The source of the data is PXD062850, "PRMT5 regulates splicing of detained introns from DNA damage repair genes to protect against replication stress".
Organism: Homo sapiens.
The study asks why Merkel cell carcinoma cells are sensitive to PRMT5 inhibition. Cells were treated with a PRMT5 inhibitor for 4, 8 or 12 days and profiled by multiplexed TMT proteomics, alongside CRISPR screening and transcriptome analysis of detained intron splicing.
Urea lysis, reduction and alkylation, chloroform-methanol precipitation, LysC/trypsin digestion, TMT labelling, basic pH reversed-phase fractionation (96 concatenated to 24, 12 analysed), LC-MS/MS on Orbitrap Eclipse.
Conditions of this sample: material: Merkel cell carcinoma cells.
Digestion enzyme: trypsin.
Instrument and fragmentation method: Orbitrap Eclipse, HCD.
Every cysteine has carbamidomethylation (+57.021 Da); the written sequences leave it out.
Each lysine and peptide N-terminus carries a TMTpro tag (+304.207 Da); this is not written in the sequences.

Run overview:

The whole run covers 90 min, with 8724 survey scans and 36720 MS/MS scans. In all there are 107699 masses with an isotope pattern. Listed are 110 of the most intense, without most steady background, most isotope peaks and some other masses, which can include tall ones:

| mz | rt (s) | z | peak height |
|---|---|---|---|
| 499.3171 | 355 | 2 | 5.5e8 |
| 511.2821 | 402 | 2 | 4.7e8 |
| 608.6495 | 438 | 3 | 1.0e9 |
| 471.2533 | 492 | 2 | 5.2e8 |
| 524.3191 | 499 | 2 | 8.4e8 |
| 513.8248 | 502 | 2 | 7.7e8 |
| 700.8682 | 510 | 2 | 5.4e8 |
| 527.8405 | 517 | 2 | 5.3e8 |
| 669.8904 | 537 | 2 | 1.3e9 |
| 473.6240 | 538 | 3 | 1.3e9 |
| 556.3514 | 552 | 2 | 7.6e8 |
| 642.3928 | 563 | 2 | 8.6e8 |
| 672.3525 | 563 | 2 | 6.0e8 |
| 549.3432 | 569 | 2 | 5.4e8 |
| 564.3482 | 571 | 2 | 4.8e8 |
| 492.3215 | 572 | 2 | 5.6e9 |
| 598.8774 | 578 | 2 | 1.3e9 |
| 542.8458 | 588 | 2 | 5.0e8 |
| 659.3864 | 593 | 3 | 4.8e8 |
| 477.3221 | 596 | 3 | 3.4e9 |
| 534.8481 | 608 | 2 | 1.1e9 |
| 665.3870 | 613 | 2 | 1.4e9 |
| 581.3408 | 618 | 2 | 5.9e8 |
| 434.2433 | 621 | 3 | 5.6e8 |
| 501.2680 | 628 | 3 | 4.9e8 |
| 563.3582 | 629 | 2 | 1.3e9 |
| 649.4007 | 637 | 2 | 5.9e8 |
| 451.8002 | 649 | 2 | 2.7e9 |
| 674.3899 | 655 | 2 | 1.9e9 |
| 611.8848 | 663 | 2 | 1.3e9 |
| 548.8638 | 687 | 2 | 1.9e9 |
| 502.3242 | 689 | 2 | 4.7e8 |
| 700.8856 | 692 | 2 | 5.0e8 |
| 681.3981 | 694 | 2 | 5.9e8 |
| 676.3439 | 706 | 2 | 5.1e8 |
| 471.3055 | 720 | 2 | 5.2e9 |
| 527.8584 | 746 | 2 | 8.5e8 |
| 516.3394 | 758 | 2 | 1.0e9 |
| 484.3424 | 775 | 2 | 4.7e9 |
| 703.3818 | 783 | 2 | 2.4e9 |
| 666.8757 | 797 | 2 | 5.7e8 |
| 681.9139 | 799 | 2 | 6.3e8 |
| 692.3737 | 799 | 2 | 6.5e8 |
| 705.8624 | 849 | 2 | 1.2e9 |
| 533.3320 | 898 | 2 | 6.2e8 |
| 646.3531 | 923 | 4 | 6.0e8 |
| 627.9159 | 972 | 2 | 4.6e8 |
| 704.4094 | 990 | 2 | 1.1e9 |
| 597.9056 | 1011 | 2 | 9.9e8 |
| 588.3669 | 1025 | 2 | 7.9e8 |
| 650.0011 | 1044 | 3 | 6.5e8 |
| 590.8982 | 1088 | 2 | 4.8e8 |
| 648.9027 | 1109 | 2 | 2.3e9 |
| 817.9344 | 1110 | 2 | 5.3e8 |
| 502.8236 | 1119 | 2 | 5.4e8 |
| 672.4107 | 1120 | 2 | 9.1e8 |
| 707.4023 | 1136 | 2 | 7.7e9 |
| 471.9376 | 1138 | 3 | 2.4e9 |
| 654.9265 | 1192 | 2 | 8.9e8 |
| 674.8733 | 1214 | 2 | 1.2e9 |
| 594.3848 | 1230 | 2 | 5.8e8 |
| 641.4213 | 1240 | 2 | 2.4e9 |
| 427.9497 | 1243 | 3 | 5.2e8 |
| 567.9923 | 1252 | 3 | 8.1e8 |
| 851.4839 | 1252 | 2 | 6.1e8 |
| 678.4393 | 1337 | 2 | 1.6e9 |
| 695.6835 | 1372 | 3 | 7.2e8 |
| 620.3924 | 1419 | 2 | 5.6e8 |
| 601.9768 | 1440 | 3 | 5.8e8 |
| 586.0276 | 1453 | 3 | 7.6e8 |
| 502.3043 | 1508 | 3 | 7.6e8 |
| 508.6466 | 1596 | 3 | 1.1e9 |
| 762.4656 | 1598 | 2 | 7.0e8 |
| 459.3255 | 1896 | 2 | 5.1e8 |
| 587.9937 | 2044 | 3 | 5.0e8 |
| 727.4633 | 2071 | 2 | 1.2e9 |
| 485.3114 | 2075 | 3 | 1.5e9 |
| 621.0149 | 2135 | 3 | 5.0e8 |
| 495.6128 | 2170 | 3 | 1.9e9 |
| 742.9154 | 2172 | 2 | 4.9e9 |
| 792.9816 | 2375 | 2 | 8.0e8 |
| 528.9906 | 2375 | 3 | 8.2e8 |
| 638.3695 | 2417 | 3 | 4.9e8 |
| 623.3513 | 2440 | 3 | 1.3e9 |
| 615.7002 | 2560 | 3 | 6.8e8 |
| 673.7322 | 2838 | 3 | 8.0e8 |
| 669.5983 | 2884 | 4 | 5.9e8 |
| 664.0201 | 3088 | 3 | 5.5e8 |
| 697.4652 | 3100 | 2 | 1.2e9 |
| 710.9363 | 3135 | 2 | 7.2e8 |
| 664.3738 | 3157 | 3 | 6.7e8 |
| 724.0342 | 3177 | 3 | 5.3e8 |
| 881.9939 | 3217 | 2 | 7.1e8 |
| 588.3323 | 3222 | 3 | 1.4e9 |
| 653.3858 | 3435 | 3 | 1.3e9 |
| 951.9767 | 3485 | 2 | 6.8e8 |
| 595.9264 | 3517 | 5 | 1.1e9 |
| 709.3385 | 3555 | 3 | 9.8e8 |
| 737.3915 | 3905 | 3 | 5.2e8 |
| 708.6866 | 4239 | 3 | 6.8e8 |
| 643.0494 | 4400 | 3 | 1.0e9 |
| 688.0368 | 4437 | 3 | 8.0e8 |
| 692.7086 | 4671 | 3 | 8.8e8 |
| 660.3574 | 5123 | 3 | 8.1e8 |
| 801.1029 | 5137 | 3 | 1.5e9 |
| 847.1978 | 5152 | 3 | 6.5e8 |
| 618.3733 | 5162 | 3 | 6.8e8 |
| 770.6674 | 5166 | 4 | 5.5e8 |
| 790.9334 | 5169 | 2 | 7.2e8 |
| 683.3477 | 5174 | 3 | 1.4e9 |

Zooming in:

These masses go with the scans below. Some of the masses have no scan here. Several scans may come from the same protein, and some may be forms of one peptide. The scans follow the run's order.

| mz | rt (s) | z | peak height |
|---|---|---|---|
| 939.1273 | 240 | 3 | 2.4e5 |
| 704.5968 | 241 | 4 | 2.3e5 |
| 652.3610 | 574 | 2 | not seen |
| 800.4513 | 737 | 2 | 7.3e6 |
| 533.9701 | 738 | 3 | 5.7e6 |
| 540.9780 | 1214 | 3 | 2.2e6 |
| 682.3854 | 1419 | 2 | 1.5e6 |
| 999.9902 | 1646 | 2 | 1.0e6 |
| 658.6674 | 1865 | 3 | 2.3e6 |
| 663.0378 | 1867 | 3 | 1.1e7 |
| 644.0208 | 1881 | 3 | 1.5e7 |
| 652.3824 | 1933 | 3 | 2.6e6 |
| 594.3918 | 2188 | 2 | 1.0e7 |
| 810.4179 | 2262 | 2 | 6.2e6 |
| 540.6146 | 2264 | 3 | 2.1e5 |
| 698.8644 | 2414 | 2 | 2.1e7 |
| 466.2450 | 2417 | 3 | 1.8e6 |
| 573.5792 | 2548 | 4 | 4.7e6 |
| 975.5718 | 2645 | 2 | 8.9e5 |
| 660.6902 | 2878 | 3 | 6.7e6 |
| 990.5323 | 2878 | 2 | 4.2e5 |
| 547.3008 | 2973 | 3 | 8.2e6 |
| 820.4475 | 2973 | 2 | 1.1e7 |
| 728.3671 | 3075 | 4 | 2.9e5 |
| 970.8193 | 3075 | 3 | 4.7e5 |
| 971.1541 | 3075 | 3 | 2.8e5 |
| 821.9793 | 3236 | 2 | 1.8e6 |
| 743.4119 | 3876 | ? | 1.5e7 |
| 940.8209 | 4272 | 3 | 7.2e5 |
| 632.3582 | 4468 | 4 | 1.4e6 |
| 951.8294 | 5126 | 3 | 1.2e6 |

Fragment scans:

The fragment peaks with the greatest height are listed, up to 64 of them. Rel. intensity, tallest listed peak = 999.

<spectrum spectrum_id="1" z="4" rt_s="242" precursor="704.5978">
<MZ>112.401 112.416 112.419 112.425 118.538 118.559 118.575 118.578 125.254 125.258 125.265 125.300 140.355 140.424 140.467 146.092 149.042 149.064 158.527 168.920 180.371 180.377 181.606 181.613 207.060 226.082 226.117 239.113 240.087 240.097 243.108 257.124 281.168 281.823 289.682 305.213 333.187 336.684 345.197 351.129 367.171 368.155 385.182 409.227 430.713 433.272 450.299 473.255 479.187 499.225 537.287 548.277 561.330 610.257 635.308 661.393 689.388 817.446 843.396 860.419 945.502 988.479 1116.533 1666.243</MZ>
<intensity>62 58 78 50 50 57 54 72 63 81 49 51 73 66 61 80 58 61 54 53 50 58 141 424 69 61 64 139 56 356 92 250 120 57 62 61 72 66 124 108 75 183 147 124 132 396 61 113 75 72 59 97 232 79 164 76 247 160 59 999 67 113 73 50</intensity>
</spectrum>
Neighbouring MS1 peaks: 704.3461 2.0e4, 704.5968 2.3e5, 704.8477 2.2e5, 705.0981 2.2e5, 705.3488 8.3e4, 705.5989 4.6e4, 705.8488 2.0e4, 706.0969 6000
Proposed sequence: QQQQQQQQNQQQQPQSSQGTR
Confidence in the match: 99%
From: MYND-type zinc finger-containing chromatin reader ZMYND8 (ZMYND8, Q9ULU4)
Assignments:
| m/z | ion |
|---|---|
| 305.213 | tag ion |
| 333.187 | y(3) |
| 385.182 | internal QQQ |
| 430.713 | y(8)(2+) |
| 433.272 | b(1) |
| 499.225 | internal QQQN |
| 548.277 | y(5) |
| 561.330 | b(2) |
| 635.308 | y(6) |
| 661.393 | a(3) |
| 689.388 | b(3) |
| 817.446 | b(4) |
| 843.396 | y(8)-NH3 |
| 860.419 | y(8) |
| 945.502 | b(5) |
| 988.479 | y(9) |
| 1116.533 | y(10) |

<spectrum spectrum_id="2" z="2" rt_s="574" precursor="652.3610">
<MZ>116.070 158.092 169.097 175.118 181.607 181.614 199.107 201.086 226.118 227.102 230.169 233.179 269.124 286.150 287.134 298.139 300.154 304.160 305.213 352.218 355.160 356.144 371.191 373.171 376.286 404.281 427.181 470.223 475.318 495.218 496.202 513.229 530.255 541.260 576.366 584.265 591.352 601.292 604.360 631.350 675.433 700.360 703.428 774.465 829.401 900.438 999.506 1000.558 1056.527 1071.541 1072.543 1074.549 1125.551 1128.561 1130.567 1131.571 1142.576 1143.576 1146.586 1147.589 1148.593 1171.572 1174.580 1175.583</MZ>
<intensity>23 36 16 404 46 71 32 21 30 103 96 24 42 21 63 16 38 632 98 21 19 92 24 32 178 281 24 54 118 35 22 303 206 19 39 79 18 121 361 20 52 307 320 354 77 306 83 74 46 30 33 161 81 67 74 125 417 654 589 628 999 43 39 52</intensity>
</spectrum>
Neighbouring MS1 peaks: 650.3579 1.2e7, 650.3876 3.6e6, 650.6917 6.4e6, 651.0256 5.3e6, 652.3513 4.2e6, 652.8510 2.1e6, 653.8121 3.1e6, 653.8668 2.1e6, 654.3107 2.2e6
Proposed sequence: VAEVAPEER
Confidence in the match: 99%
From: Splicing regulator SDE2 (SDE2, Q6IQ49)
Assignments:
| m/z | ion |
|---|---|
| 158.092 | y(1)-NH3 |
| 169.097 | internal AP |
| 175.118 | y(1) |
| 199.107 | internal PE-CO |
| 201.086 | internal AE |
| 227.102 | internal PE |
| 286.150 | y(2)-H2O |
| 287.134 | y(2)-NH3 |
| 298.139 | internal APE |
| 300.154 | internal AEV |
| 304.160 | y(2) |
| 305.213 | tag ion |
| 356.144 | internal PEE |
| 371.191 | internal AEVA |
| 376.286 | a(1) |
| 404.281 | b(1) |
| 427.181 | internal APEE |
| 475.318 | b(2) |
| 513.229 | y(4)-NH3 |
| 530.255 | y(4) |
| 576.366 | a(3) |
| 584.265 | y(5)-NH3 |
| 601.292 | y(5) |
| 604.360 | b(3) |
| 675.433 | a(4) |
| 700.360 | y(6) |
| 703.428 | b(4) |
| 774.465 | b(5) |
| 829.401 | y(7) |
| 900.438 | y(8) |
| 1000.558 | b(7) |

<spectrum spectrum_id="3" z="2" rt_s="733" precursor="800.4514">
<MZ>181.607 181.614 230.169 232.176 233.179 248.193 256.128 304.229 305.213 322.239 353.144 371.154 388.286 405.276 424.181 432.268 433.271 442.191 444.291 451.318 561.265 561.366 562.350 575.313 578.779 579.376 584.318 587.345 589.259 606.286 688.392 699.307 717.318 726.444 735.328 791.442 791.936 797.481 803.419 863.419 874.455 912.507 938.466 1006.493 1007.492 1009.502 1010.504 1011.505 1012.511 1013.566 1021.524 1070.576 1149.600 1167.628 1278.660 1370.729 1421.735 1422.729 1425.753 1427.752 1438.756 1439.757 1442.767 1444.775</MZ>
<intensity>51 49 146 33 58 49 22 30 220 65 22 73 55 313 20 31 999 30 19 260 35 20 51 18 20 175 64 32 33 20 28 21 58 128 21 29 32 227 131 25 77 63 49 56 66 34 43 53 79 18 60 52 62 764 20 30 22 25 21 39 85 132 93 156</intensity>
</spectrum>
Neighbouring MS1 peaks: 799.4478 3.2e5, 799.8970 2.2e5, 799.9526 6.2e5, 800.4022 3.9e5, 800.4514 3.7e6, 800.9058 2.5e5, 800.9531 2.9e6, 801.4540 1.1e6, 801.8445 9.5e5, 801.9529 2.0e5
Proposed sequence: QPGTDAFQK
Confidence in the match: 99%
From: MYND-type zinc finger-containing chromatin reader ZMYND8 (ZMYND8, Q9ULU4)
Assignments:
| m/z | ion |
|---|---|
| 256.128 | internal PGT |
| 305.213 | tag ion |
| 371.154 | internal PGTD |
| 405.276 | a(1) |
| 433.271 | b(1) |
| 442.191 | internal PGTDA |
| 451.318 | y(1) |
| 561.366 | y(2)-H2O |
| 562.350 | y(2)-NH3 |
| 575.313 | y(8)-H2O(2+) |
| 579.376 | y(2) |
| 584.318 | y(8)(2+) |
| 587.345 | b(3) |
| 589.259 | internal PGTDAF |
| 688.392 | b(4) |
| 726.444 | y(3) |
| 791.442 | precursor-H2O(2+) |
| 791.936 | precursor-NH3(2+) |
| 797.481 | y(4) |
| 803.419 | b(5) |
| 874.455 | b(6) |
| 912.507 | y(5) |
| 1021.524 | b(7) |
| 1070.576 | y(7) |
| 1167.628 | y(8) |

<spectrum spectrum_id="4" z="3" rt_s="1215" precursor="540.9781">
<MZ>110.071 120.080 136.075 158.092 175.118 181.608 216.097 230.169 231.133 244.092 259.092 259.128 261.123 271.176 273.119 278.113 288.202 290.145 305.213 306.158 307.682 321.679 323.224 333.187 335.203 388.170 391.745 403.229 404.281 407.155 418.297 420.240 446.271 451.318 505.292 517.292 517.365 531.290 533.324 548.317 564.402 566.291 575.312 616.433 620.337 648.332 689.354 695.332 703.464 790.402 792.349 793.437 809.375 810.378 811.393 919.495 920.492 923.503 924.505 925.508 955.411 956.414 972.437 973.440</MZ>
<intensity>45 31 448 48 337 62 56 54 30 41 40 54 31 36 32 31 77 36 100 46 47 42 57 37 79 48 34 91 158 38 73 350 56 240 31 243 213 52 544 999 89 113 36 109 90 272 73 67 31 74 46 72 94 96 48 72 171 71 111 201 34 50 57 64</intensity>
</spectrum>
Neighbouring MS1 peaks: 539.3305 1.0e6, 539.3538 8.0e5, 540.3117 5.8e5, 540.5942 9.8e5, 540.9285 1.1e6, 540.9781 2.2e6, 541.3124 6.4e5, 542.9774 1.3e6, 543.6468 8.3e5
Proposed sequence: VLVSQTNELASR
Confidence in the match: 99%
From: Transcription factor 20 (TCF20, Q9UGU0)
Assignments:
| m/z | ion |
|---|---|
| 158.092 | y(1)-NH3 |
| 175.118 | y(1) |
| 305.213 | tag ion |
| 333.187 | y(3) |
| 404.281 | b(1) |
| 446.271 | y(4) |
| 517.365 | b(2) |
| 575.312 | y(5) |
| 616.433 | b(3) |
| 689.354 | y(6) |
| 703.464 | b(4) |
| 790.402 | y(7) |

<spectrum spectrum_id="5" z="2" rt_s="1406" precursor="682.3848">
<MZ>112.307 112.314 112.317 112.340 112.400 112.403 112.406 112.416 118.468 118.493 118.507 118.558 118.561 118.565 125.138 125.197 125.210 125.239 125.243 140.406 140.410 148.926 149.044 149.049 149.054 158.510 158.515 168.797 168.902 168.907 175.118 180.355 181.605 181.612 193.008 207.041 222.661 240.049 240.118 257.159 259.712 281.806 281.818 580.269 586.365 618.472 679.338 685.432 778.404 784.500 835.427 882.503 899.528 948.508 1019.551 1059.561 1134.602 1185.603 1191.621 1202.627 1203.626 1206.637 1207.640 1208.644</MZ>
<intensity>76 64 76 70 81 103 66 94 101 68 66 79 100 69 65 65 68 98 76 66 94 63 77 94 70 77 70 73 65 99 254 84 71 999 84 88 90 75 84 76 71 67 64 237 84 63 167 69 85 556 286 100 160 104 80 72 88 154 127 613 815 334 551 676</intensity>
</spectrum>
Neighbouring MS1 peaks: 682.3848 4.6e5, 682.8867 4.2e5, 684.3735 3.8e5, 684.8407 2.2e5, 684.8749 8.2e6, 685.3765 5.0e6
Proposed sequence: CDVVGLAAVR
Confidence in the match: 99%
From: Transmembrane protein 104 (TMEM104, Q8NE00)
Assignments:
| m/z | ion |
|---|---|
| 175.118 | y(1) |
| 257.159 | y(2)-NH3 |
| 580.269 | b(2) |
| 586.365 | y(6) |
| 679.338 | b(3) |
| 685.432 | y(7) |
| 778.404 | b(4) |
| 784.500 | y(8) |
| 835.427 | b(5) |
| 882.503 | y(9)-NH3 |
| 899.528 | y(9) |
| 948.508 | b(6) |
| 1019.551 | b(7) |

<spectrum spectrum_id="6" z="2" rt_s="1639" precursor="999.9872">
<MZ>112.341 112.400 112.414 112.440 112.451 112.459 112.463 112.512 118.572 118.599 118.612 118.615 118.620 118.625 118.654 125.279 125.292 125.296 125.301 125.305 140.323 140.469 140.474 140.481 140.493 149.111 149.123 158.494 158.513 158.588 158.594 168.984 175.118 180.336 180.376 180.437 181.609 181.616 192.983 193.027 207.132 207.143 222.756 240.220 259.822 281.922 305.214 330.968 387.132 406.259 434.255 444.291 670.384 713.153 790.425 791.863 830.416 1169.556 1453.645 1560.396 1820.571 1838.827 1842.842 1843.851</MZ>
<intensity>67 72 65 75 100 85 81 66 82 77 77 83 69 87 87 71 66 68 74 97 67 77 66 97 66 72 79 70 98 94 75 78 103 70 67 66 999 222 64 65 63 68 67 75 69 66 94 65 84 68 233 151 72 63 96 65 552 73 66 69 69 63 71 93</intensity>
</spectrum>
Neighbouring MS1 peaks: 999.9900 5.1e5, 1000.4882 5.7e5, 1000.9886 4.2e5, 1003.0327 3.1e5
Proposed sequence: ELENYTDCPELVGR
Confidence in the match: 90%
From: Guanine nucleotide exchange factor DBS (MCF2L, O15068)
Assignments:
| m/z | ion |
|---|---|
| 175.118 | y(1) |
| 305.214 | tag ion |
| 387.132 | internal CPE |
| 406.259 | a(1) |
| 434.255 | b(1) |
| 444.291 | y(4) |
| 670.384 | y(6) |
| 790.425 | b(4) |
| 830.416 | y(7) |
| 1169.556 | b(7) |

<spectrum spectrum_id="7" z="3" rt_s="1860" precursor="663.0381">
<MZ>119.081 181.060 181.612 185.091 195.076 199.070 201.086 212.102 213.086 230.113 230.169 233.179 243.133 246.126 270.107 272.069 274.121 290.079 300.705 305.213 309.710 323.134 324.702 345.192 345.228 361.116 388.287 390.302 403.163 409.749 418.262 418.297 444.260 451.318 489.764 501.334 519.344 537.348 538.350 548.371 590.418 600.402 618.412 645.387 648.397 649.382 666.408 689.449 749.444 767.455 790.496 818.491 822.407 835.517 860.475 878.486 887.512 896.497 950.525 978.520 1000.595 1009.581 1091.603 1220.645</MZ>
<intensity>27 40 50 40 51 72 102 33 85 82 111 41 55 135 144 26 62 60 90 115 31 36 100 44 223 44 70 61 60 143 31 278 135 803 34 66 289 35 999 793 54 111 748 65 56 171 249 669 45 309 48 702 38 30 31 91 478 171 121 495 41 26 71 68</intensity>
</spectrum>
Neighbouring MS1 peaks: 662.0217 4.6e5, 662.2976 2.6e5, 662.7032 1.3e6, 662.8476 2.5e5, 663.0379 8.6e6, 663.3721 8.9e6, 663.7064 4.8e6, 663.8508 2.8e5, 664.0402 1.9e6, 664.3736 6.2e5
Proposed sequence: ITVAECIETQSK
Confidence in the match: 99%
From: MYND-type zinc finger-containing chromatin reader ZMYND8 (ZMYND8, Q9ULU4)
Assignments:
| m/z | ion |
|---|---|
| 201.086 | internal AE |
| 212.102 | internal TQ-H2O |
| 230.113 | internal TQ |
| 243.133 | internal IE |
| 246.126 | internal CI-CO |
| 272.069 | internal EC-H2O |
| 274.121 | internal CI |
| 290.079 | internal EC |
| 305.213 | tag ion |
| 324.702 | y(3)-H2O(2+) |
| 361.116 | internal AEC |
| 390.302 | a(1) |
| 403.163 | internal ECI |
| 418.297 | b(1) |
| 451.318 | y(1) |
| 501.334 | b(2)-H2O |
| 519.344 | b(2) |
| 538.350 | y(2) |
| 590.418 | a(3) |
| 600.402 | b(3)-H2O |
| 618.412 | b(3) |
| 648.397 | y(3)-H2O |
| 649.382 | y(3)-NH3 |
| 666.408 | y(3) |
| 689.449 | b(4) |
| 749.444 | y(4)-H2O |
| 767.455 | y(4) |
| 790.496 | a(5) |
| 818.491 | b(5) |
| 878.486 | y(5)-H2O |
| 896.497 | y(5) |
| 950.525 | a(6) |
| 978.520 | b(6) |
| 1009.581 | y(6) |
| 1091.603 | b(7) |
| 1220.645 | b(8) |

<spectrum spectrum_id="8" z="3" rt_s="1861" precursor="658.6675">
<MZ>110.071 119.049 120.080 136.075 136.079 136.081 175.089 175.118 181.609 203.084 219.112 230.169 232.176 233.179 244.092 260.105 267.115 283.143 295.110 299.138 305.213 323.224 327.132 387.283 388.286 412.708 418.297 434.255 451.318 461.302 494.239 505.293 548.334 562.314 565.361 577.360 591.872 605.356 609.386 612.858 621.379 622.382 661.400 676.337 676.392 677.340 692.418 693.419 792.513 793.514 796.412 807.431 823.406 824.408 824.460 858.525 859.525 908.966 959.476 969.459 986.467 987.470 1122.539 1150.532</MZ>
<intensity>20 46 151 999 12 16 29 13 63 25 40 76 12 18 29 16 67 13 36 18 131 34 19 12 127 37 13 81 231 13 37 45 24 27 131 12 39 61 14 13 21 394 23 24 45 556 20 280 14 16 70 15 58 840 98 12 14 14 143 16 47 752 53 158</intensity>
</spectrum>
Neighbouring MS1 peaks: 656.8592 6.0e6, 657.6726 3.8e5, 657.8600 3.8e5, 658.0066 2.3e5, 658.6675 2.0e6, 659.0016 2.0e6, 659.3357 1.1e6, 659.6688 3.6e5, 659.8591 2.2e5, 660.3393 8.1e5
Proposed sequence: EAGDFYYMAGNK
Confidence in the match: 99%
From: Transcription factor 20 (TCF20, Q9UGU0)
Assignments:
| m/z | ion |
|---|---|
| 120.080 | imm(F) |
| 136.075 | imm(Y) |
| 175.089 | internal MA-CO |
| 203.084 | internal MA |
| 244.092 | internal AGD |
| 260.105 | internal MAG |
| 267.115 | internal YM-CO |
| 295.110 | internal YM |
| 299.138 | internal YY-CO |
| 305.213 | tag ion |
| 327.132 | internal YY |
| 434.255 | b(1) |
| 451.318 | y(1) |
| 505.293 | b(2) |
| 548.334 | y(2)-NH3 |
| 562.314 | b(3) |
| 565.361 | y(2) |
| 605.356 | y(3)-NH3 |
| 622.382 | y(3) |
| 676.392 | y(4)-NH3 |
| 677.340 | b(4) |
| 693.419 | y(4) |
| 796.412 | a(5) |
| 807.431 | y(5)-NH3 |
| 824.408 | b(5) |
| 824.460 | y(5) |
| 959.476 | a(6) |
| 969.459 | b(6)-H2O |
| 987.470 | b(6) |
| 1122.539 | a(7) |
| 1150.532 | b(7) |

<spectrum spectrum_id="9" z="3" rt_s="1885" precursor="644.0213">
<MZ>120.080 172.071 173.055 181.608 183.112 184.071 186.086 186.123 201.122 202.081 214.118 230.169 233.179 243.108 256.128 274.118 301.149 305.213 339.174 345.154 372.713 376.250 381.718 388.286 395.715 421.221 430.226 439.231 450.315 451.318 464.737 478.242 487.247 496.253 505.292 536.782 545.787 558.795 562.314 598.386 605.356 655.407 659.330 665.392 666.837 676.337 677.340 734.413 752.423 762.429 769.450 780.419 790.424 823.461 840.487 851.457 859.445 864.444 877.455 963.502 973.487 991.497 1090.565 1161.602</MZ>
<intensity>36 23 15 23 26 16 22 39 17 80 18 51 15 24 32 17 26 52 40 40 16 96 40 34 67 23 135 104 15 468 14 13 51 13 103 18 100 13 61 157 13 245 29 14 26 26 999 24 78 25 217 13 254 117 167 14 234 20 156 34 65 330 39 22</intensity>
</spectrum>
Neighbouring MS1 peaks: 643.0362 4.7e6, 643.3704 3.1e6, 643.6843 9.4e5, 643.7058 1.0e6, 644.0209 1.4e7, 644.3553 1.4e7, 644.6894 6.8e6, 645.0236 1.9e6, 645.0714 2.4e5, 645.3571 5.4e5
Proposed sequence: AEGDISNVANGFK
Confidence in the match: 99%
From: Ataxin-10 (ATXN10, Q9UBB4)
Assignments:
| m/z | ion |
|---|---|
| 120.080 | imm(F) |
| 172.071 | internal NG |
| 173.055 | internal GD |
| 183.112 | internal IS-H2O |
| 184.071 | internal SN-H2O |
| 186.086 | internal AN |
| 186.123 | internal NV-CO |
| 201.122 | internal IS |
| 202.081 | internal SN |
| 214.118 | internal NV |
| 243.108 | internal ANG |
| 301.149 | internal SNV |
| 305.213 | tag ion |
| 376.250 | b(1) |
| 451.318 | y(1) |
| 505.292 | b(2) |
| 562.314 | b(3) |
| 598.386 | y(2) |
| 655.407 | y(3) |
| 659.330 | b(4)-H2O |
| 677.340 | b(4) |
| 752.423 | y(4)-NH3 |
| 762.429 | a(5) |
| 769.450 | y(4) |
| 790.424 | b(5) |
| 823.461 | y(5)-NH3 |
| 840.487 | y(5) |
| 859.445 | b(6)-H2O |
| 877.455 | b(6) |
| 963.502 | a(7) |
| 973.487 | b(7)-H2O |
| 991.497 | b(7) |
| 1090.565 | b(8) |
| 1161.602 | b(9) |

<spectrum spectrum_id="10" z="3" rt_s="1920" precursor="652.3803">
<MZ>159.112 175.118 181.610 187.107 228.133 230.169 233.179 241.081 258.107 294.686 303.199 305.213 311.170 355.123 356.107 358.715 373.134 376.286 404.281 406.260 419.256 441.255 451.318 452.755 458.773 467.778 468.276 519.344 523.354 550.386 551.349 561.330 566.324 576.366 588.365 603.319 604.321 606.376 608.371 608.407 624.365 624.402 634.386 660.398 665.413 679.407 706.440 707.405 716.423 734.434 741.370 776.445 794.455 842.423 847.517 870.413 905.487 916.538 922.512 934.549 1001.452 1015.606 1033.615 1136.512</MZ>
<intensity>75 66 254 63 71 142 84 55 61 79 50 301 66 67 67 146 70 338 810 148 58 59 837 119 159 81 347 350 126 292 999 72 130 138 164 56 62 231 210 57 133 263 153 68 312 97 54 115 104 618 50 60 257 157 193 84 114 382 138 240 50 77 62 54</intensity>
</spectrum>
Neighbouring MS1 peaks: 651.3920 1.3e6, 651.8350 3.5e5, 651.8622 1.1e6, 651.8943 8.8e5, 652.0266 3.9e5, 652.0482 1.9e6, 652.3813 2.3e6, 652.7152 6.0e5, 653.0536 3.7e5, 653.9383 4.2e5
Proposed sequence: TLSQLSVQEDVK
Confidence in the match: 99%
From: Activin receptor type-1B (ACVR1B, P36896)
Assignments:
| m/z | ion |
|---|---|
| 159.112 | internal SV-CO |
| 187.107 | internal SV |
| 228.133 | internal VQ |
| 258.107 | internal QE |
| 305.213 | tag ion |
| 355.123 | internal QED-H2O |
| 373.134 | internal QED |
| 406.260 | b(1) |
| 451.318 | y(1) |
| 452.755 | y(5)-H2O(2+) |
| 519.344 | b(2) |
| 550.386 | y(2) |
| 588.365 | b(3)-H2O |
| 606.376 | b(3) |
| 665.413 | y(3) |
| 706.440 | a(4) |
| 716.423 | b(4)-H2O |
| 734.434 | b(4) |
| 776.445 | y(4)-H2O |
| 794.455 | y(4) |
| 847.517 | b(5) |
| 905.487 | y(5)-NH3 |
| 916.538 | b(6)-H2O |
| 922.512 | y(5) |
| 934.549 | b(6) |
| 1015.606 | b(7)-H2O |
| 1033.615 | b(7) |

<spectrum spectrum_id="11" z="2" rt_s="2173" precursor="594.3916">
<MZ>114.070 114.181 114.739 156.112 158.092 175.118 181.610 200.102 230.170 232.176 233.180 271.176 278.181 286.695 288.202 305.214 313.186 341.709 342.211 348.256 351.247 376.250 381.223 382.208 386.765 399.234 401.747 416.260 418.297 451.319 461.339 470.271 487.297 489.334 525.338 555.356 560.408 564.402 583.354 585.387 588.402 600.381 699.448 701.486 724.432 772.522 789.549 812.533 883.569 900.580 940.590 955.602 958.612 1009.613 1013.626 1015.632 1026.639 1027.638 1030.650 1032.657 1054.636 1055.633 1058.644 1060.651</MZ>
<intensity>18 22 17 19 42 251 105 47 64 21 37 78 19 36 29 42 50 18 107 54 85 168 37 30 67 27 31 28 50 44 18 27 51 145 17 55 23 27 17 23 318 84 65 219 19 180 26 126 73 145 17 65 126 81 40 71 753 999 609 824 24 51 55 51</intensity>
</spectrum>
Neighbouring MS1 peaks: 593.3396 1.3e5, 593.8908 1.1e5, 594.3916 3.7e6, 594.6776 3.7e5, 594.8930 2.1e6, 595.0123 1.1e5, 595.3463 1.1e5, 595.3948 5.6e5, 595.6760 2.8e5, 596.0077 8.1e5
Proposed sequence: ALVLAQIR
Confidence in the match: 99%
From: Elongator complex protein 1 (ELP1, O95163)
Assignments:
| m/z | ion |
|---|---|
| 158.092 | y(1)-NH3 |
| 175.118 | y(1) |
| 271.176 | y(2)-NH3 |
| 288.202 | y(2) |
| 305.214 | tag ion |
| 313.186 | internal LAQ |
| 348.256 | a(1) |
| 376.250 | b(1) |
| 399.234 | y(3)-NH3 |
| 416.260 | y(3) |
| 461.339 | a(2) |
| 470.271 | y(4)-NH3 |
| 487.297 | y(4) |
| 489.334 | b(2) |
| 560.408 | a(3) |
| 583.354 | y(5)-NH3 |
| 585.387 | precursor-H2O(2+) |
| 588.402 | b(3) |
| 600.381 | y(5) |
| 699.448 | y(6) |
| 701.486 | b(4) |
| 772.522 | b(5) |
| 812.533 | y(7) |
| 900.580 | b(6) |

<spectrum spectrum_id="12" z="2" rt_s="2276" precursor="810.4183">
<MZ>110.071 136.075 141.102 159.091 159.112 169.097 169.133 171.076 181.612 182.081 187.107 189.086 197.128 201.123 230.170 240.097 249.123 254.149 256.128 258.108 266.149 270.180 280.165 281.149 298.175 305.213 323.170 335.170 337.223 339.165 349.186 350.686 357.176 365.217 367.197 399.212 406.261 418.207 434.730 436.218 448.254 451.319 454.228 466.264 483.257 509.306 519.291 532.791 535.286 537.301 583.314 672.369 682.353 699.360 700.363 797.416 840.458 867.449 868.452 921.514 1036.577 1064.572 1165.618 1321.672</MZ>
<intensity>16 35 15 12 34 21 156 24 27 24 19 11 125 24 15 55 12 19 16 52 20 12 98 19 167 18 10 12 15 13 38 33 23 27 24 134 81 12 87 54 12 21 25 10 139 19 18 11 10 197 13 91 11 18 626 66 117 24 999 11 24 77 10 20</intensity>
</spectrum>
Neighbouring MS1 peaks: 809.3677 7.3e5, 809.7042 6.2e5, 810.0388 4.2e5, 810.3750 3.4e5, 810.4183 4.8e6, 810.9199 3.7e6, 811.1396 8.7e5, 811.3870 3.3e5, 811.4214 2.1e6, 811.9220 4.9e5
Proposed sequence: TMYPAPVTSSVY
Confidence in the match: 99%
From: Elongator complex protein 1 (ELP1, O95163)
Assignments:
| m/z | ion |
|---|---|
| 136.075 | imm(Y) |
| 141.102 | internal PA-CO |
| 159.112 | internal SV-CO |
| 169.097 | internal PA |
| 169.133 | internal PV-CO |
| 171.076 | internal TS-H2O |
| 182.081 | y(1) |
| 187.107 | internal SV |
| 189.086 | internal TS |
| 197.128 | internal PV |
| 201.123 | internal VT |
| 266.149 | internal PAP |
| 280.165 | internal PVT-H2O |
| 281.149 | y(2) |
| 298.175 | internal PVT |
| 305.213 | tag ion |
| 365.217 | internal PAPV |
| 406.261 | b(1) |
| 466.264 | internal PAPVT |
| 509.306 | a(2) |
| 519.291 | b(2)-H2O |
| 537.301 | b(2) |
| 672.369 | a(3) |
| 682.353 | b(3)-H2O |
| 700.363 | b(3) |
| 797.416 | b(4) |
| 840.458 | a(5) |
| 868.452 | b(5) |
| 1036.577 | a(7) |
| 1064.572 | b(7) |
| 1165.618 | b(8) |
| 1321.672 | b(10)-H2O |

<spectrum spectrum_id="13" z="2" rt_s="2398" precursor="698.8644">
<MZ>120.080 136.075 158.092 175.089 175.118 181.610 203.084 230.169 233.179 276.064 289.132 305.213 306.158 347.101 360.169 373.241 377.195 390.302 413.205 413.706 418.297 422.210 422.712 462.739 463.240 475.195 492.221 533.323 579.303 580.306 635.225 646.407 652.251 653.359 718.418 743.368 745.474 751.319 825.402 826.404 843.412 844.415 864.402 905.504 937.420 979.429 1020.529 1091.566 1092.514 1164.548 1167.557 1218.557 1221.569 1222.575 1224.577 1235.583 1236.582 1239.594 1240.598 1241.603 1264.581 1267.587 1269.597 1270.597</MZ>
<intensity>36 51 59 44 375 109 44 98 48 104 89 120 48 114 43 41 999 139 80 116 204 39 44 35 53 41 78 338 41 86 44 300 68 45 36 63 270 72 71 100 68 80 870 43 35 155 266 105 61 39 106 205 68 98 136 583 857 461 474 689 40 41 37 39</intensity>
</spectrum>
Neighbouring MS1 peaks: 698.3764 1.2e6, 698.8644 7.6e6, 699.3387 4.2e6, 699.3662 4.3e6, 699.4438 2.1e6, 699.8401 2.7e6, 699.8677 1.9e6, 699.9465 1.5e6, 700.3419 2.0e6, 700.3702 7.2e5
Proposed sequence: IDLVCDAMR
Confidence in the match: 99%
From: Elongator complex protein 1 (ELP1, O95163)
Assignments:
| m/z | ion |
|---|---|
| 158.092 | y(1)-NH3 |
| 175.089 | internal AM-CO |
| 175.118 | y(1) |
| 203.084 | internal AM |
| 276.064 | internal CD |
| 289.132 | y(2)-NH3 |
| 305.213 | tag ion |
| 306.158 | y(2) |
| 347.101 | internal CDA |
| 360.169 | y(3)-NH3 |
| 377.195 | y(3) |
| 390.302 | a(1) |
| 418.297 | b(1) |
| 475.195 | y(4)-NH3 |
| 492.221 | y(4) |
| 533.323 | b(2) |
| 635.225 | y(5)-NH3 |
| 646.407 | b(3) |
| 652.251 | y(5) |
| 745.474 | b(4) |
| 751.319 | y(6) |
| 864.402 | y(7) |
| 905.504 | b(5) |
| 979.429 | y(8) |
| 1020.529 | b(6) |
| 1091.566 | b(7) |

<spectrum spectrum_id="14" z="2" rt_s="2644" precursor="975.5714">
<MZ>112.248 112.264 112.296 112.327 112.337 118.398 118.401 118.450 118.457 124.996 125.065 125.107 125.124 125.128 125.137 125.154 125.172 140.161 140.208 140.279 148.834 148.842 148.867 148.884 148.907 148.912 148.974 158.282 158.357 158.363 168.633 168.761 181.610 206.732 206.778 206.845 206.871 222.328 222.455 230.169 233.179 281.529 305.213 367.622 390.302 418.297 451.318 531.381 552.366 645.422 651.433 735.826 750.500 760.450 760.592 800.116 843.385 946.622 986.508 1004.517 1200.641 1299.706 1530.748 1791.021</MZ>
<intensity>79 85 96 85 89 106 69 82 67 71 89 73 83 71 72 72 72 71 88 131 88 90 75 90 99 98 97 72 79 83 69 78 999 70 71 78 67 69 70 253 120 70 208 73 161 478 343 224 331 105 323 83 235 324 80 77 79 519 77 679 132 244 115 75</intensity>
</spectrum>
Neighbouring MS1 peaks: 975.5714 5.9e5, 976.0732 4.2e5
Proposed sequence: LLNDEDPVVVTK
Confidence in the match: 99%
From: Junction plakoglobin (JUP, P14923)
Assignments:
| m/z | ion |
|---|---|
| 305.213 | tag ion |
| 390.302 | a(1) |
| 418.297 | b(1) |
| 451.318 | y(1) |
| 531.381 | b(2) |
| 552.366 | y(2) |
| 645.422 | b(3) |
| 651.433 | y(3) |
| 750.500 | y(4) |
| 760.450 | b(4) |
| 946.622 | y(6) |
| 986.508 | b(6)-H2O |
| 1004.517 | b(6) |
| 1200.641 | b(8) |
| 1299.706 | b(9) |

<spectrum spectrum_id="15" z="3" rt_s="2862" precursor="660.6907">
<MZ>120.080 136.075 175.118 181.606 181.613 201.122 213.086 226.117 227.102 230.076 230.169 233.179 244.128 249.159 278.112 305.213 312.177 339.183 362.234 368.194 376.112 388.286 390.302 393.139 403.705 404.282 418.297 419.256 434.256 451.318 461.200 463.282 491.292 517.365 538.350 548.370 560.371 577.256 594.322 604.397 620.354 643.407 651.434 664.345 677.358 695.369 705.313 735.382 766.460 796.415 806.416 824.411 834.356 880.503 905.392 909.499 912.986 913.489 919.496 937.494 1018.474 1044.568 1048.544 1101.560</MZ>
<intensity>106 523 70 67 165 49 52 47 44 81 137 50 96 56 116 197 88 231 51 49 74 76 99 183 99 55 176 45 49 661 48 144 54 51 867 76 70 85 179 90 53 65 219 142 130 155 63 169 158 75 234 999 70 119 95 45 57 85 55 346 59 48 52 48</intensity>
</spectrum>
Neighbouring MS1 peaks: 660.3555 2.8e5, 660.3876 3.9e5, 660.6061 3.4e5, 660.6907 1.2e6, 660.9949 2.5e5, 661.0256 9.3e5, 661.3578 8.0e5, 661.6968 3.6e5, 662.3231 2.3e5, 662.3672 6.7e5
Proposed sequence: GTMTEIYNDLSK
Confidence in the match: 99%
From: MYND-type zinc finger-containing chromatin reader ZMYND8 (ZMYND8, Q9ULU4)
Assignments:
| m/z | ion |
|---|---|
| 136.075 | imm(Y) |
| 201.122 | internal LS |
| 230.076 | internal ND |
| 278.112 | internal YN |
| 305.213 | tag ion |
| 362.234 | b(1) |
| 393.139 | internal YND |
| 451.318 | y(1) |
| 463.282 | b(2) |
| 538.350 | y(2) |
| 594.322 | b(3) |
| 651.434 | y(3) |
| 677.358 | b(4)-H2O |
| 695.369 | b(4) |
| 766.460 | y(4) |
| 796.415 | a(5) |
| 824.411 | b(5) |
| 880.503 | y(5) |
| 909.499 | a(6) |
| 937.494 | b(6) |

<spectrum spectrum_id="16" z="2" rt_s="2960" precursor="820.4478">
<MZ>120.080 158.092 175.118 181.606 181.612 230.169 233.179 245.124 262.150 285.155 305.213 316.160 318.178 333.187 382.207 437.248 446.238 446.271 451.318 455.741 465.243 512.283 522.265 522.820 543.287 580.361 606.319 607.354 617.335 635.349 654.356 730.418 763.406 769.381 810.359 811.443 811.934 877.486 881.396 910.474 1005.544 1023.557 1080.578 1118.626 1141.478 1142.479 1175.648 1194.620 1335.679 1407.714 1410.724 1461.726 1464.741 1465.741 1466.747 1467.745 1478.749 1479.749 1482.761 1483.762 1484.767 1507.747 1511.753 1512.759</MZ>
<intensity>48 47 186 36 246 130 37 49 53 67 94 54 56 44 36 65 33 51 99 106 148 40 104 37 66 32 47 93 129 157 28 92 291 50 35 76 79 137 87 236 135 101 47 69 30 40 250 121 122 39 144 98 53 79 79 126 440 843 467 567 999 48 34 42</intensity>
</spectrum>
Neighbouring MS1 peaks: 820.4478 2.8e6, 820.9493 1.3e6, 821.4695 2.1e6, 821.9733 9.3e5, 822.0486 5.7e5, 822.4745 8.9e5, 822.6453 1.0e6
Proposed sequence: CGLQFLGNIASR
Confidence in the match: 99%
From: Ataxin-10 (ATXN10, Q9UBB4)
Assignments:
| m/z | ion |
|---|---|
| 120.080 | imm(F) |
| 158.092 | y(1)-NH3 |
| 175.118 | y(1) |
| 245.124 | y(2)-NH3 |
| 262.150 | y(2) |
| 285.155 | internal LGN |
| 305.213 | tag ion |
| 316.160 | y(3)-NH3 |
| 318.178 | internal FLG |
| 333.187 | y(3) |
| 437.248 | a(1) |
| 446.238 | internal GLQF |
| 446.271 | y(4) |
| 465.243 | b(1) |
| 522.265 | b(2) |
| 543.287 | y(5)-NH3 |
| 607.354 | a(3) |
| 617.335 | y(6) |
| 635.349 | b(3) |
| 730.418 | y(7) |
| 763.406 | b(4) |
| 811.443 | precursor-H2O(2+) |
| 811.934 | precursor-NH3(2+) |
| 877.486 | y(8) |
| 910.474 | b(5) |
| 1005.544 | y(9) |
| 1023.557 | b(6) |
| 1080.578 | b(7) |
| 1118.626 | y(10) |
| 1175.648 | y(11) |
| 1194.620 | b(8) |

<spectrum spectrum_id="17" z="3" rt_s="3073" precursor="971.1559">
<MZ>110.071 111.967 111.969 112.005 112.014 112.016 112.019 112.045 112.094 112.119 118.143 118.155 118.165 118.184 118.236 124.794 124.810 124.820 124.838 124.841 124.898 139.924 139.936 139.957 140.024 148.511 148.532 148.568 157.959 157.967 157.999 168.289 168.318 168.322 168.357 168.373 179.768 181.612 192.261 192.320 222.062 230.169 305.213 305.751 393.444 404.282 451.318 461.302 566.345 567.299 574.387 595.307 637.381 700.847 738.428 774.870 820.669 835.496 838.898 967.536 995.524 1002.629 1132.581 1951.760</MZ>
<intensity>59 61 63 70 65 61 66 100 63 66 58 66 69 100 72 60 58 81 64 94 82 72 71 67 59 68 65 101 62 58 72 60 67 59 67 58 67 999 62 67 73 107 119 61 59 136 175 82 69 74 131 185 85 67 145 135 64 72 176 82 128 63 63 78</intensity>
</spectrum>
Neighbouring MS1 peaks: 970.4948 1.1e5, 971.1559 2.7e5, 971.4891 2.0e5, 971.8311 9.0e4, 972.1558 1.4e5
Proposed sequence: VGIFNCHGMGGNQVFSYTADK via the M+1 peak
Confidence in the match: 99%
From: Polypeptide N-acetylgalactosaminyltransferase 13 (GALNT13, Q8IUC8)
Assignments:
| m/z | ion |
|---|---|
| 110.071 | imm(H) |
| 305.213 | tag ion |
| 404.282 | b(1) |
| 451.318 | y(1) |
| 461.302 | b(2) |
| 566.345 | y(2) |
| 574.387 | b(3) |
| 595.307 | b(8)(2+) |
| 637.381 | y(3) |
| 738.428 | y(4) |
| 774.870 | b(12)(2+) |
| 835.496 | b(5) |
| 838.898 | b(13)(2+) |
| 967.536 | a(6) |
| 995.524 | b(6) |
| 1132.581 | b(7) |

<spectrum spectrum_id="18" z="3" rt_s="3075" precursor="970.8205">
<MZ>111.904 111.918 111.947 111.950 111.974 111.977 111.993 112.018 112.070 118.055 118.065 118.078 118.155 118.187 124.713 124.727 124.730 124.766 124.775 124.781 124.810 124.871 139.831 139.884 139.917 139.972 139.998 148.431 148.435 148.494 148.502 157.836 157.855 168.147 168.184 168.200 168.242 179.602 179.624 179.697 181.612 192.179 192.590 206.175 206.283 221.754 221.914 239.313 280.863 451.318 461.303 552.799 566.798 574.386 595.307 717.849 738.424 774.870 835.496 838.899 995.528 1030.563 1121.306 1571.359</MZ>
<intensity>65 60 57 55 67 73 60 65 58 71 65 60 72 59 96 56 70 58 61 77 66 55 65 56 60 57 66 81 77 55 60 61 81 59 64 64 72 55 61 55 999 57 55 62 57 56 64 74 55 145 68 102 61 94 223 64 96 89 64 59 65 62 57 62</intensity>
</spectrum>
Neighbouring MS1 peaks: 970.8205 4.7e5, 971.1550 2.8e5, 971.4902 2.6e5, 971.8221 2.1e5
Proposed sequence: VGIFNCHGMGGNQVFSYTADK
Confidence in the match: 99%
From: Polypeptide N-acetylgalactosaminyltransferase 13 (GALNT13, Q8IUC8)
Assignments:
| m/z | ion |
|---|---|
| 451.318 | y(1) |
| 461.303 | b(2) |
| 566.798 | b(7)(2+) |
| 574.386 | b(3) |
| 595.307 | b(8)(2+) |
| 717.849 | b(11)(2+) |
| 738.424 | y(4) |
| 774.870 | b(12)(2+) |
| 835.496 | b(5) |
| 838.899 | b(13)(2+) |
| 995.528 | b(6) |

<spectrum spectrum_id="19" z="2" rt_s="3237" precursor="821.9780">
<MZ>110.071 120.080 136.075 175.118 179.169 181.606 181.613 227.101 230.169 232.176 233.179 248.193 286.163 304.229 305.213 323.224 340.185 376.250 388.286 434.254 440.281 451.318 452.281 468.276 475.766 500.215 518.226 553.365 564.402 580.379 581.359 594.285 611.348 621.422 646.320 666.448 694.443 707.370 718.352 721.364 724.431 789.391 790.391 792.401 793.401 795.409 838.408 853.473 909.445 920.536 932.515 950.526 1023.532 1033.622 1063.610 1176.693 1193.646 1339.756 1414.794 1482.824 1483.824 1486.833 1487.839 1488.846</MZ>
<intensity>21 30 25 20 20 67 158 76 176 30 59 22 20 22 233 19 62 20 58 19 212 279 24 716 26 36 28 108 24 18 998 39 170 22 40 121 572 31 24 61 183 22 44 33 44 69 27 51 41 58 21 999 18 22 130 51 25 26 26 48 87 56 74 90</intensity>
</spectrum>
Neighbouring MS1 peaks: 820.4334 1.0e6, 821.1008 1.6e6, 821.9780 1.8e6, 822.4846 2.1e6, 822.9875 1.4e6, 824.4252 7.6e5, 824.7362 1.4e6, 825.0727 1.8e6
Proposed sequence: CELMALGLK
Confidence in the match: 90%
From: Splicing regulator SDE2 (SDE2, Q6IQ49)
Assignments:
| m/z | ion |
|---|---|
| 305.213 | tag ion |
| 451.318 | y(1) |
| 564.402 | y(2) |
| 594.285 | b(2) |
| 621.422 | y(3) |
| 707.370 | b(3) |
| 838.408 | b(4) |
| 909.445 | b(5) |
Probably co-isolated: YLIPELCK (2+, m/z 822.49): b(2) 581.359, y(2) 611.348, b(3) 694.443, y(3) 724.431, y(4) 853.473, b(5) 920.536, y(5) 950.526, b(6) 1033.622, y(6) 1063.610, y(7) 1176.693, b(7) 1193.646

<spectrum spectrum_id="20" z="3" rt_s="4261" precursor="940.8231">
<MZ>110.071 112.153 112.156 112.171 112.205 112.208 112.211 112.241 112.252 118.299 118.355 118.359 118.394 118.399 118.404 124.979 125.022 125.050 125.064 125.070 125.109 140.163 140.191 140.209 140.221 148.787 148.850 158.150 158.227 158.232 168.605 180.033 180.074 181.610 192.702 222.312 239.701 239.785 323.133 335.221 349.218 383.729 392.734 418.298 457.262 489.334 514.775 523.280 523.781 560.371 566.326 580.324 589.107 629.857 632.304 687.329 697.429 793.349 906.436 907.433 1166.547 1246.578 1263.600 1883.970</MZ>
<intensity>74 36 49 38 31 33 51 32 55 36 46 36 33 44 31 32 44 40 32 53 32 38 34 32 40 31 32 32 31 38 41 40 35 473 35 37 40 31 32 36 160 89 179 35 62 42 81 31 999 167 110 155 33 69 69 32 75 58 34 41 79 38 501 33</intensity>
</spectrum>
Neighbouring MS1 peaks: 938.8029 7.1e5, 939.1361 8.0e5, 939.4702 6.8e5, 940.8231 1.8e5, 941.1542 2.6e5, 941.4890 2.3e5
Proposed sequence: IAAHSFDIVIADPPYLSEECLR
Confidence in the match: 99%
From: EEF1A lysine methyltransferase 1 (EEF1AKMT1, Q8WVE0)
Assignments:
| m/z | ion |
|---|---|
| 110.071 | imm(H) |
| 349.218 | b(4)(2+) |
| 383.729 | b(5)-H2O(2+) |
| 392.734 | b(5)(2+) |
| 418.298 | b(1) |
| 457.262 | b(6)-H2O(2+) |
| 489.334 | b(2) |
| 514.775 | b(7)-H2O(2+) |
| 523.781 | b(7)(2+) |
| 560.371 | b(3) |
| 580.324 | b(8)(2+) |
| 629.857 | b(9)(2+) |
| 632.304 | y(10)(2+) |
| 687.329 | internal PPYLSE |
| 697.429 | b(4) |
| 793.349 | y(6) |
| 906.436 | y(7) |
| 1166.547 | y(9) |
| 1246.578 | y(10)-NH3 |
| 1263.600 | y(10) |

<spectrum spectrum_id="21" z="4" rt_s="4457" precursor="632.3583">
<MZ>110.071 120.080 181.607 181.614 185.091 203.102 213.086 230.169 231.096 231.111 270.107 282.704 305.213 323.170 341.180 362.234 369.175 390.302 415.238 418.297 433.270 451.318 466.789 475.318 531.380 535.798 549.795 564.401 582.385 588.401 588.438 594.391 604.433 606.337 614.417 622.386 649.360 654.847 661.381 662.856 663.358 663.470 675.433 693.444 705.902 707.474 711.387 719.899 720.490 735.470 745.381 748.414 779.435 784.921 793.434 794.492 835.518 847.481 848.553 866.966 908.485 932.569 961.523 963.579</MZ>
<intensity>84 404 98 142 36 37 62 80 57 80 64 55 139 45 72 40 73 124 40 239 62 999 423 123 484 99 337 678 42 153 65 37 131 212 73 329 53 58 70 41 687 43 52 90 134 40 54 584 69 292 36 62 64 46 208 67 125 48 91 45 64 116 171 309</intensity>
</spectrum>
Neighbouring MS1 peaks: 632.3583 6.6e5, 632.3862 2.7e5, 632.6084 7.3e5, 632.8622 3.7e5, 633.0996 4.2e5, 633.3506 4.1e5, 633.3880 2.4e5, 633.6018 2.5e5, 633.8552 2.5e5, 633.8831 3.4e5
Proposed sequence: QIDSVNHINLFFTELK
Confidence in the match: 99%
From: Elongator complex protein 1 (ELP1, O95163)
Assignments:
| m/z | ion |
|---|---|
| 110.071 | imm(H) |
| 120.080 | imm(F) |
| 203.102 | internal TE-CO |
| 213.086 | internal TE-H2O |
| 231.096 | internal TE |
| 282.704 | y(2)(2+) |
| 305.213 | tag ion |
| 433.270 | b(1) |
| 451.318 | y(1) |
| 549.795 | b(7)(2+) |
| 564.401 | y(2) |
| 606.337 | b(8)(2+) |
| 654.847 | b(9)-NH3(2+) |
| 661.381 | b(3) |
| 663.358 | b(9)(2+) |
| 675.433 | y(3)-H2O |
| 693.444 | y(3) |
| 711.387 | b(10)-NH3(2+) |
| 719.899 | b(10)(2+) |
| 748.414 | b(4) |
| 784.921 | b(11)-NH3(2+) |
| 793.434 | b(11)(2+) |
| 794.492 | y(4) |
| 847.481 | b(5) |
| 866.966 | b(12)(2+) |
| 908.485 | b(13)-H2O(2+) |
| 961.523 | b(6) |

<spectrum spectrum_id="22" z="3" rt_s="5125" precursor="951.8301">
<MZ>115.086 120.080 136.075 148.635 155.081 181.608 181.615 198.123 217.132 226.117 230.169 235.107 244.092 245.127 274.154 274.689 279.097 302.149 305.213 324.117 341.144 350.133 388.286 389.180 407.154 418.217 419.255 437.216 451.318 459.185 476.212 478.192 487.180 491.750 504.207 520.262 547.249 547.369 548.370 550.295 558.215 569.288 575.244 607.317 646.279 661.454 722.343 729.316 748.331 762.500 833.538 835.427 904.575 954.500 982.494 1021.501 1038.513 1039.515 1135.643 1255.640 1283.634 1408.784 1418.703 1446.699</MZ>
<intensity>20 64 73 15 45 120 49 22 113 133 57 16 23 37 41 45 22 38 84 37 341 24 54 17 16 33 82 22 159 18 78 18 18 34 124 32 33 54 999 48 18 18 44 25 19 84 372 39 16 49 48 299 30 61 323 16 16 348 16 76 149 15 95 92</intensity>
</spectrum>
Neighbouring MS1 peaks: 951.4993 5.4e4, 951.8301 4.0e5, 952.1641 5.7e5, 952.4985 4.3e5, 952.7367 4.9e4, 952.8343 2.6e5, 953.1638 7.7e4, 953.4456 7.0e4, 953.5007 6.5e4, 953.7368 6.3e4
Proposed sequence: NMGDLFGPFYPQDYAATLPK
Confidence in the match: 99%
From: Transcription factor 20 (TCF20, Q9UGU0)
Assignments:
| m/z | ion |
|---|---|
| 120.080 | imm(F) |
| 136.075 | imm(Y) |
| 155.081 | internal GP |
| 198.123 | internal PQ-CO |
| 217.132 | internal PF-CO |
| 226.117 | internal PQ |
| 235.107 | internal YA |
| 244.092 | internal QD |
| 245.127 | internal PF |
| 274.689 | y(2)(2+) |
| 279.097 | internal DY |
| 302.149 | internal FGP |
| 305.213 | tag ion |
| 341.144 | internal PQD |
| 350.133 | internal DYA |
| 389.180 | internal YPQ |
| 407.154 | internal QDY |
| 419.255 | b(1) |
| 451.318 | y(1) |
| 478.192 | internal QDYA |
| 504.207 | internal YPQD |
| 548.370 | y(2) |
| 550.295 | b(2) |
| 575.244 | internal PQDYA |
| 607.317 | b(3) |
| 646.279 | internal PQDYAA |
| 661.454 | y(3) |
| 722.343 | b(4) |
| 748.331 | internal PFYPQD |
| 762.500 | y(4) |
| 833.538 | y(5) |
| 835.427 | b(5) |
| 904.575 | y(6) |
| 954.500 | a(6) |
| 982.494 | b(6) |
| 1021.501 | b(7)-H2O |
| 1039.515 | b(7) |
| 1255.640 | a(9) |
| 1283.634 | b(9) |
| 1418.703 | a(10) |
| 1446.699 | b(10) |

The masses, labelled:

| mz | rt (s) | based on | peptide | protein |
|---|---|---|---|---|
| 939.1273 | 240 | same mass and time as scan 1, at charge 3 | QQQQQQQQNQQQQPQSSQGTR | ZMYND8 |
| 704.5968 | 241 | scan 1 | QQQQQQQQNQQQQPQSSQGTR | ZMYND8 |
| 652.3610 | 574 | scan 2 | VAEVAPEER | SDE2 |
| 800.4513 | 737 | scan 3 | QPGTDAFQK | ZMYND8 |
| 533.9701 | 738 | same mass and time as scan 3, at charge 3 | QPGTDAFQK | ZMYND8 |
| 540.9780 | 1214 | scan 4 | VLVSQTNELASR | TCF20 |
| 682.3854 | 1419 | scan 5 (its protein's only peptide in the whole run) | CDVVGLAAVR | TMEM104 (rests on one peptide) |
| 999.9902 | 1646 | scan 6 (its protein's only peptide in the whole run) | ELENYTDCPELVGR | MCF2L (rests on one peptide) |
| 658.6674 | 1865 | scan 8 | EAGDFYYMAGNK | TCF20 |
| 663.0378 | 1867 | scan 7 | ITVAECIETQSK | ZMYND8 |
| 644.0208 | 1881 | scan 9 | AEGDISNVANGFK | ATXN10 |
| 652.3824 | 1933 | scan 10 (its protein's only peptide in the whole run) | TLSQLSVQEDVK | ACVR1B (rests on one peptide) |
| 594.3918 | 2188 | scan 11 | ALVLAQIR | ELP1 |
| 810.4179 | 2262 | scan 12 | TMYPAPVTSSVY | ELP1 |
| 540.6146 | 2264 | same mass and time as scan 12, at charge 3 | TMYPAPVTSSVY | ELP1 |
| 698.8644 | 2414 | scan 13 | IDLVCDAMR | ELP1 |
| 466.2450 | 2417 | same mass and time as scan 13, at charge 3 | IDLVCDAMR | ELP1 |
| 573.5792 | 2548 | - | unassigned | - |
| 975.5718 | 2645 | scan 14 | LLNDEDPVVVTK | JUP |
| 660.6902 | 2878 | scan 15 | GTMTEIYNDLSK | ZMYND8 |
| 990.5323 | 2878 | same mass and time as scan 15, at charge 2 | GTMTEIYNDLSK | ZMYND8 |
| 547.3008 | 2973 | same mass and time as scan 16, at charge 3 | CGLQFLGNIASR | ATXN10 |
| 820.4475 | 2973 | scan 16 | CGLQFLGNIASR | ATXN10 |
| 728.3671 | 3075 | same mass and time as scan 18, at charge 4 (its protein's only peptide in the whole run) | VGIFNCHGMGGNQVFSYTADK | GALNT13 (rests on one peptide) |
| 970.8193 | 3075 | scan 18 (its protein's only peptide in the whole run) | VGIFNCHGMGGNQVFSYTADK | GALNT13 (rests on one peptide) |
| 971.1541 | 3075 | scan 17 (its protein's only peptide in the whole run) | VGIFNCHGMGGNQVFSYTADK via the M+1 peak | GALNT13 (rests on one peptide) |
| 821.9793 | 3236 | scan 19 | CELMALGLK | SDE2 |
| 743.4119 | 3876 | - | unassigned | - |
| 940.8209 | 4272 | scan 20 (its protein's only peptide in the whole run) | IAAHSFDIVIADPPYLSEECLR | EEF1AKMT1 (rests on one peptide) |
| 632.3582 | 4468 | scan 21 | QIDSVNHINLFFTELK | ELP1 |
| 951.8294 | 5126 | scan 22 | NMGDLFGPFYPQDYAATLPK | TCF20 |

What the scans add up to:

- Scans 1, 3, 7 and 15: 4 peptides of MYND-type zinc finger-containing chromatin reader ZMYND8 (ZMYND8, Q9ULU4). These scans cover residues 133-144, 167-175, 840-860 and 939-950 of its 1186 residues.
- Scans 2 and 19: 2 peptides of Splicing regulator SDE2 (SDE2, Q6IQ49). These scans cover residues 354-362 and 406-414 of its 451 residues.
- Scans 4, 8 and 22: 3 peptides of Transcription factor 20 (TCF20, Q9UGU0). These scans cover residues 85-96, 790-801 and 1716-1735 of its 1960 residues.
- Scans 9 and 16: 2 peptides of Ataxin-10 (ATXN10, Q9UBB4). These scans cover residues 134-145 and 359-371 of its 475 residues.
- Scans 11, 12, 13 and 21: 4 peptides of Elongator complex protein 1 (ELP1, O95163). These scans cover residues 723-730, 773-788, 795-806 and 816-824 of its 1332 residues.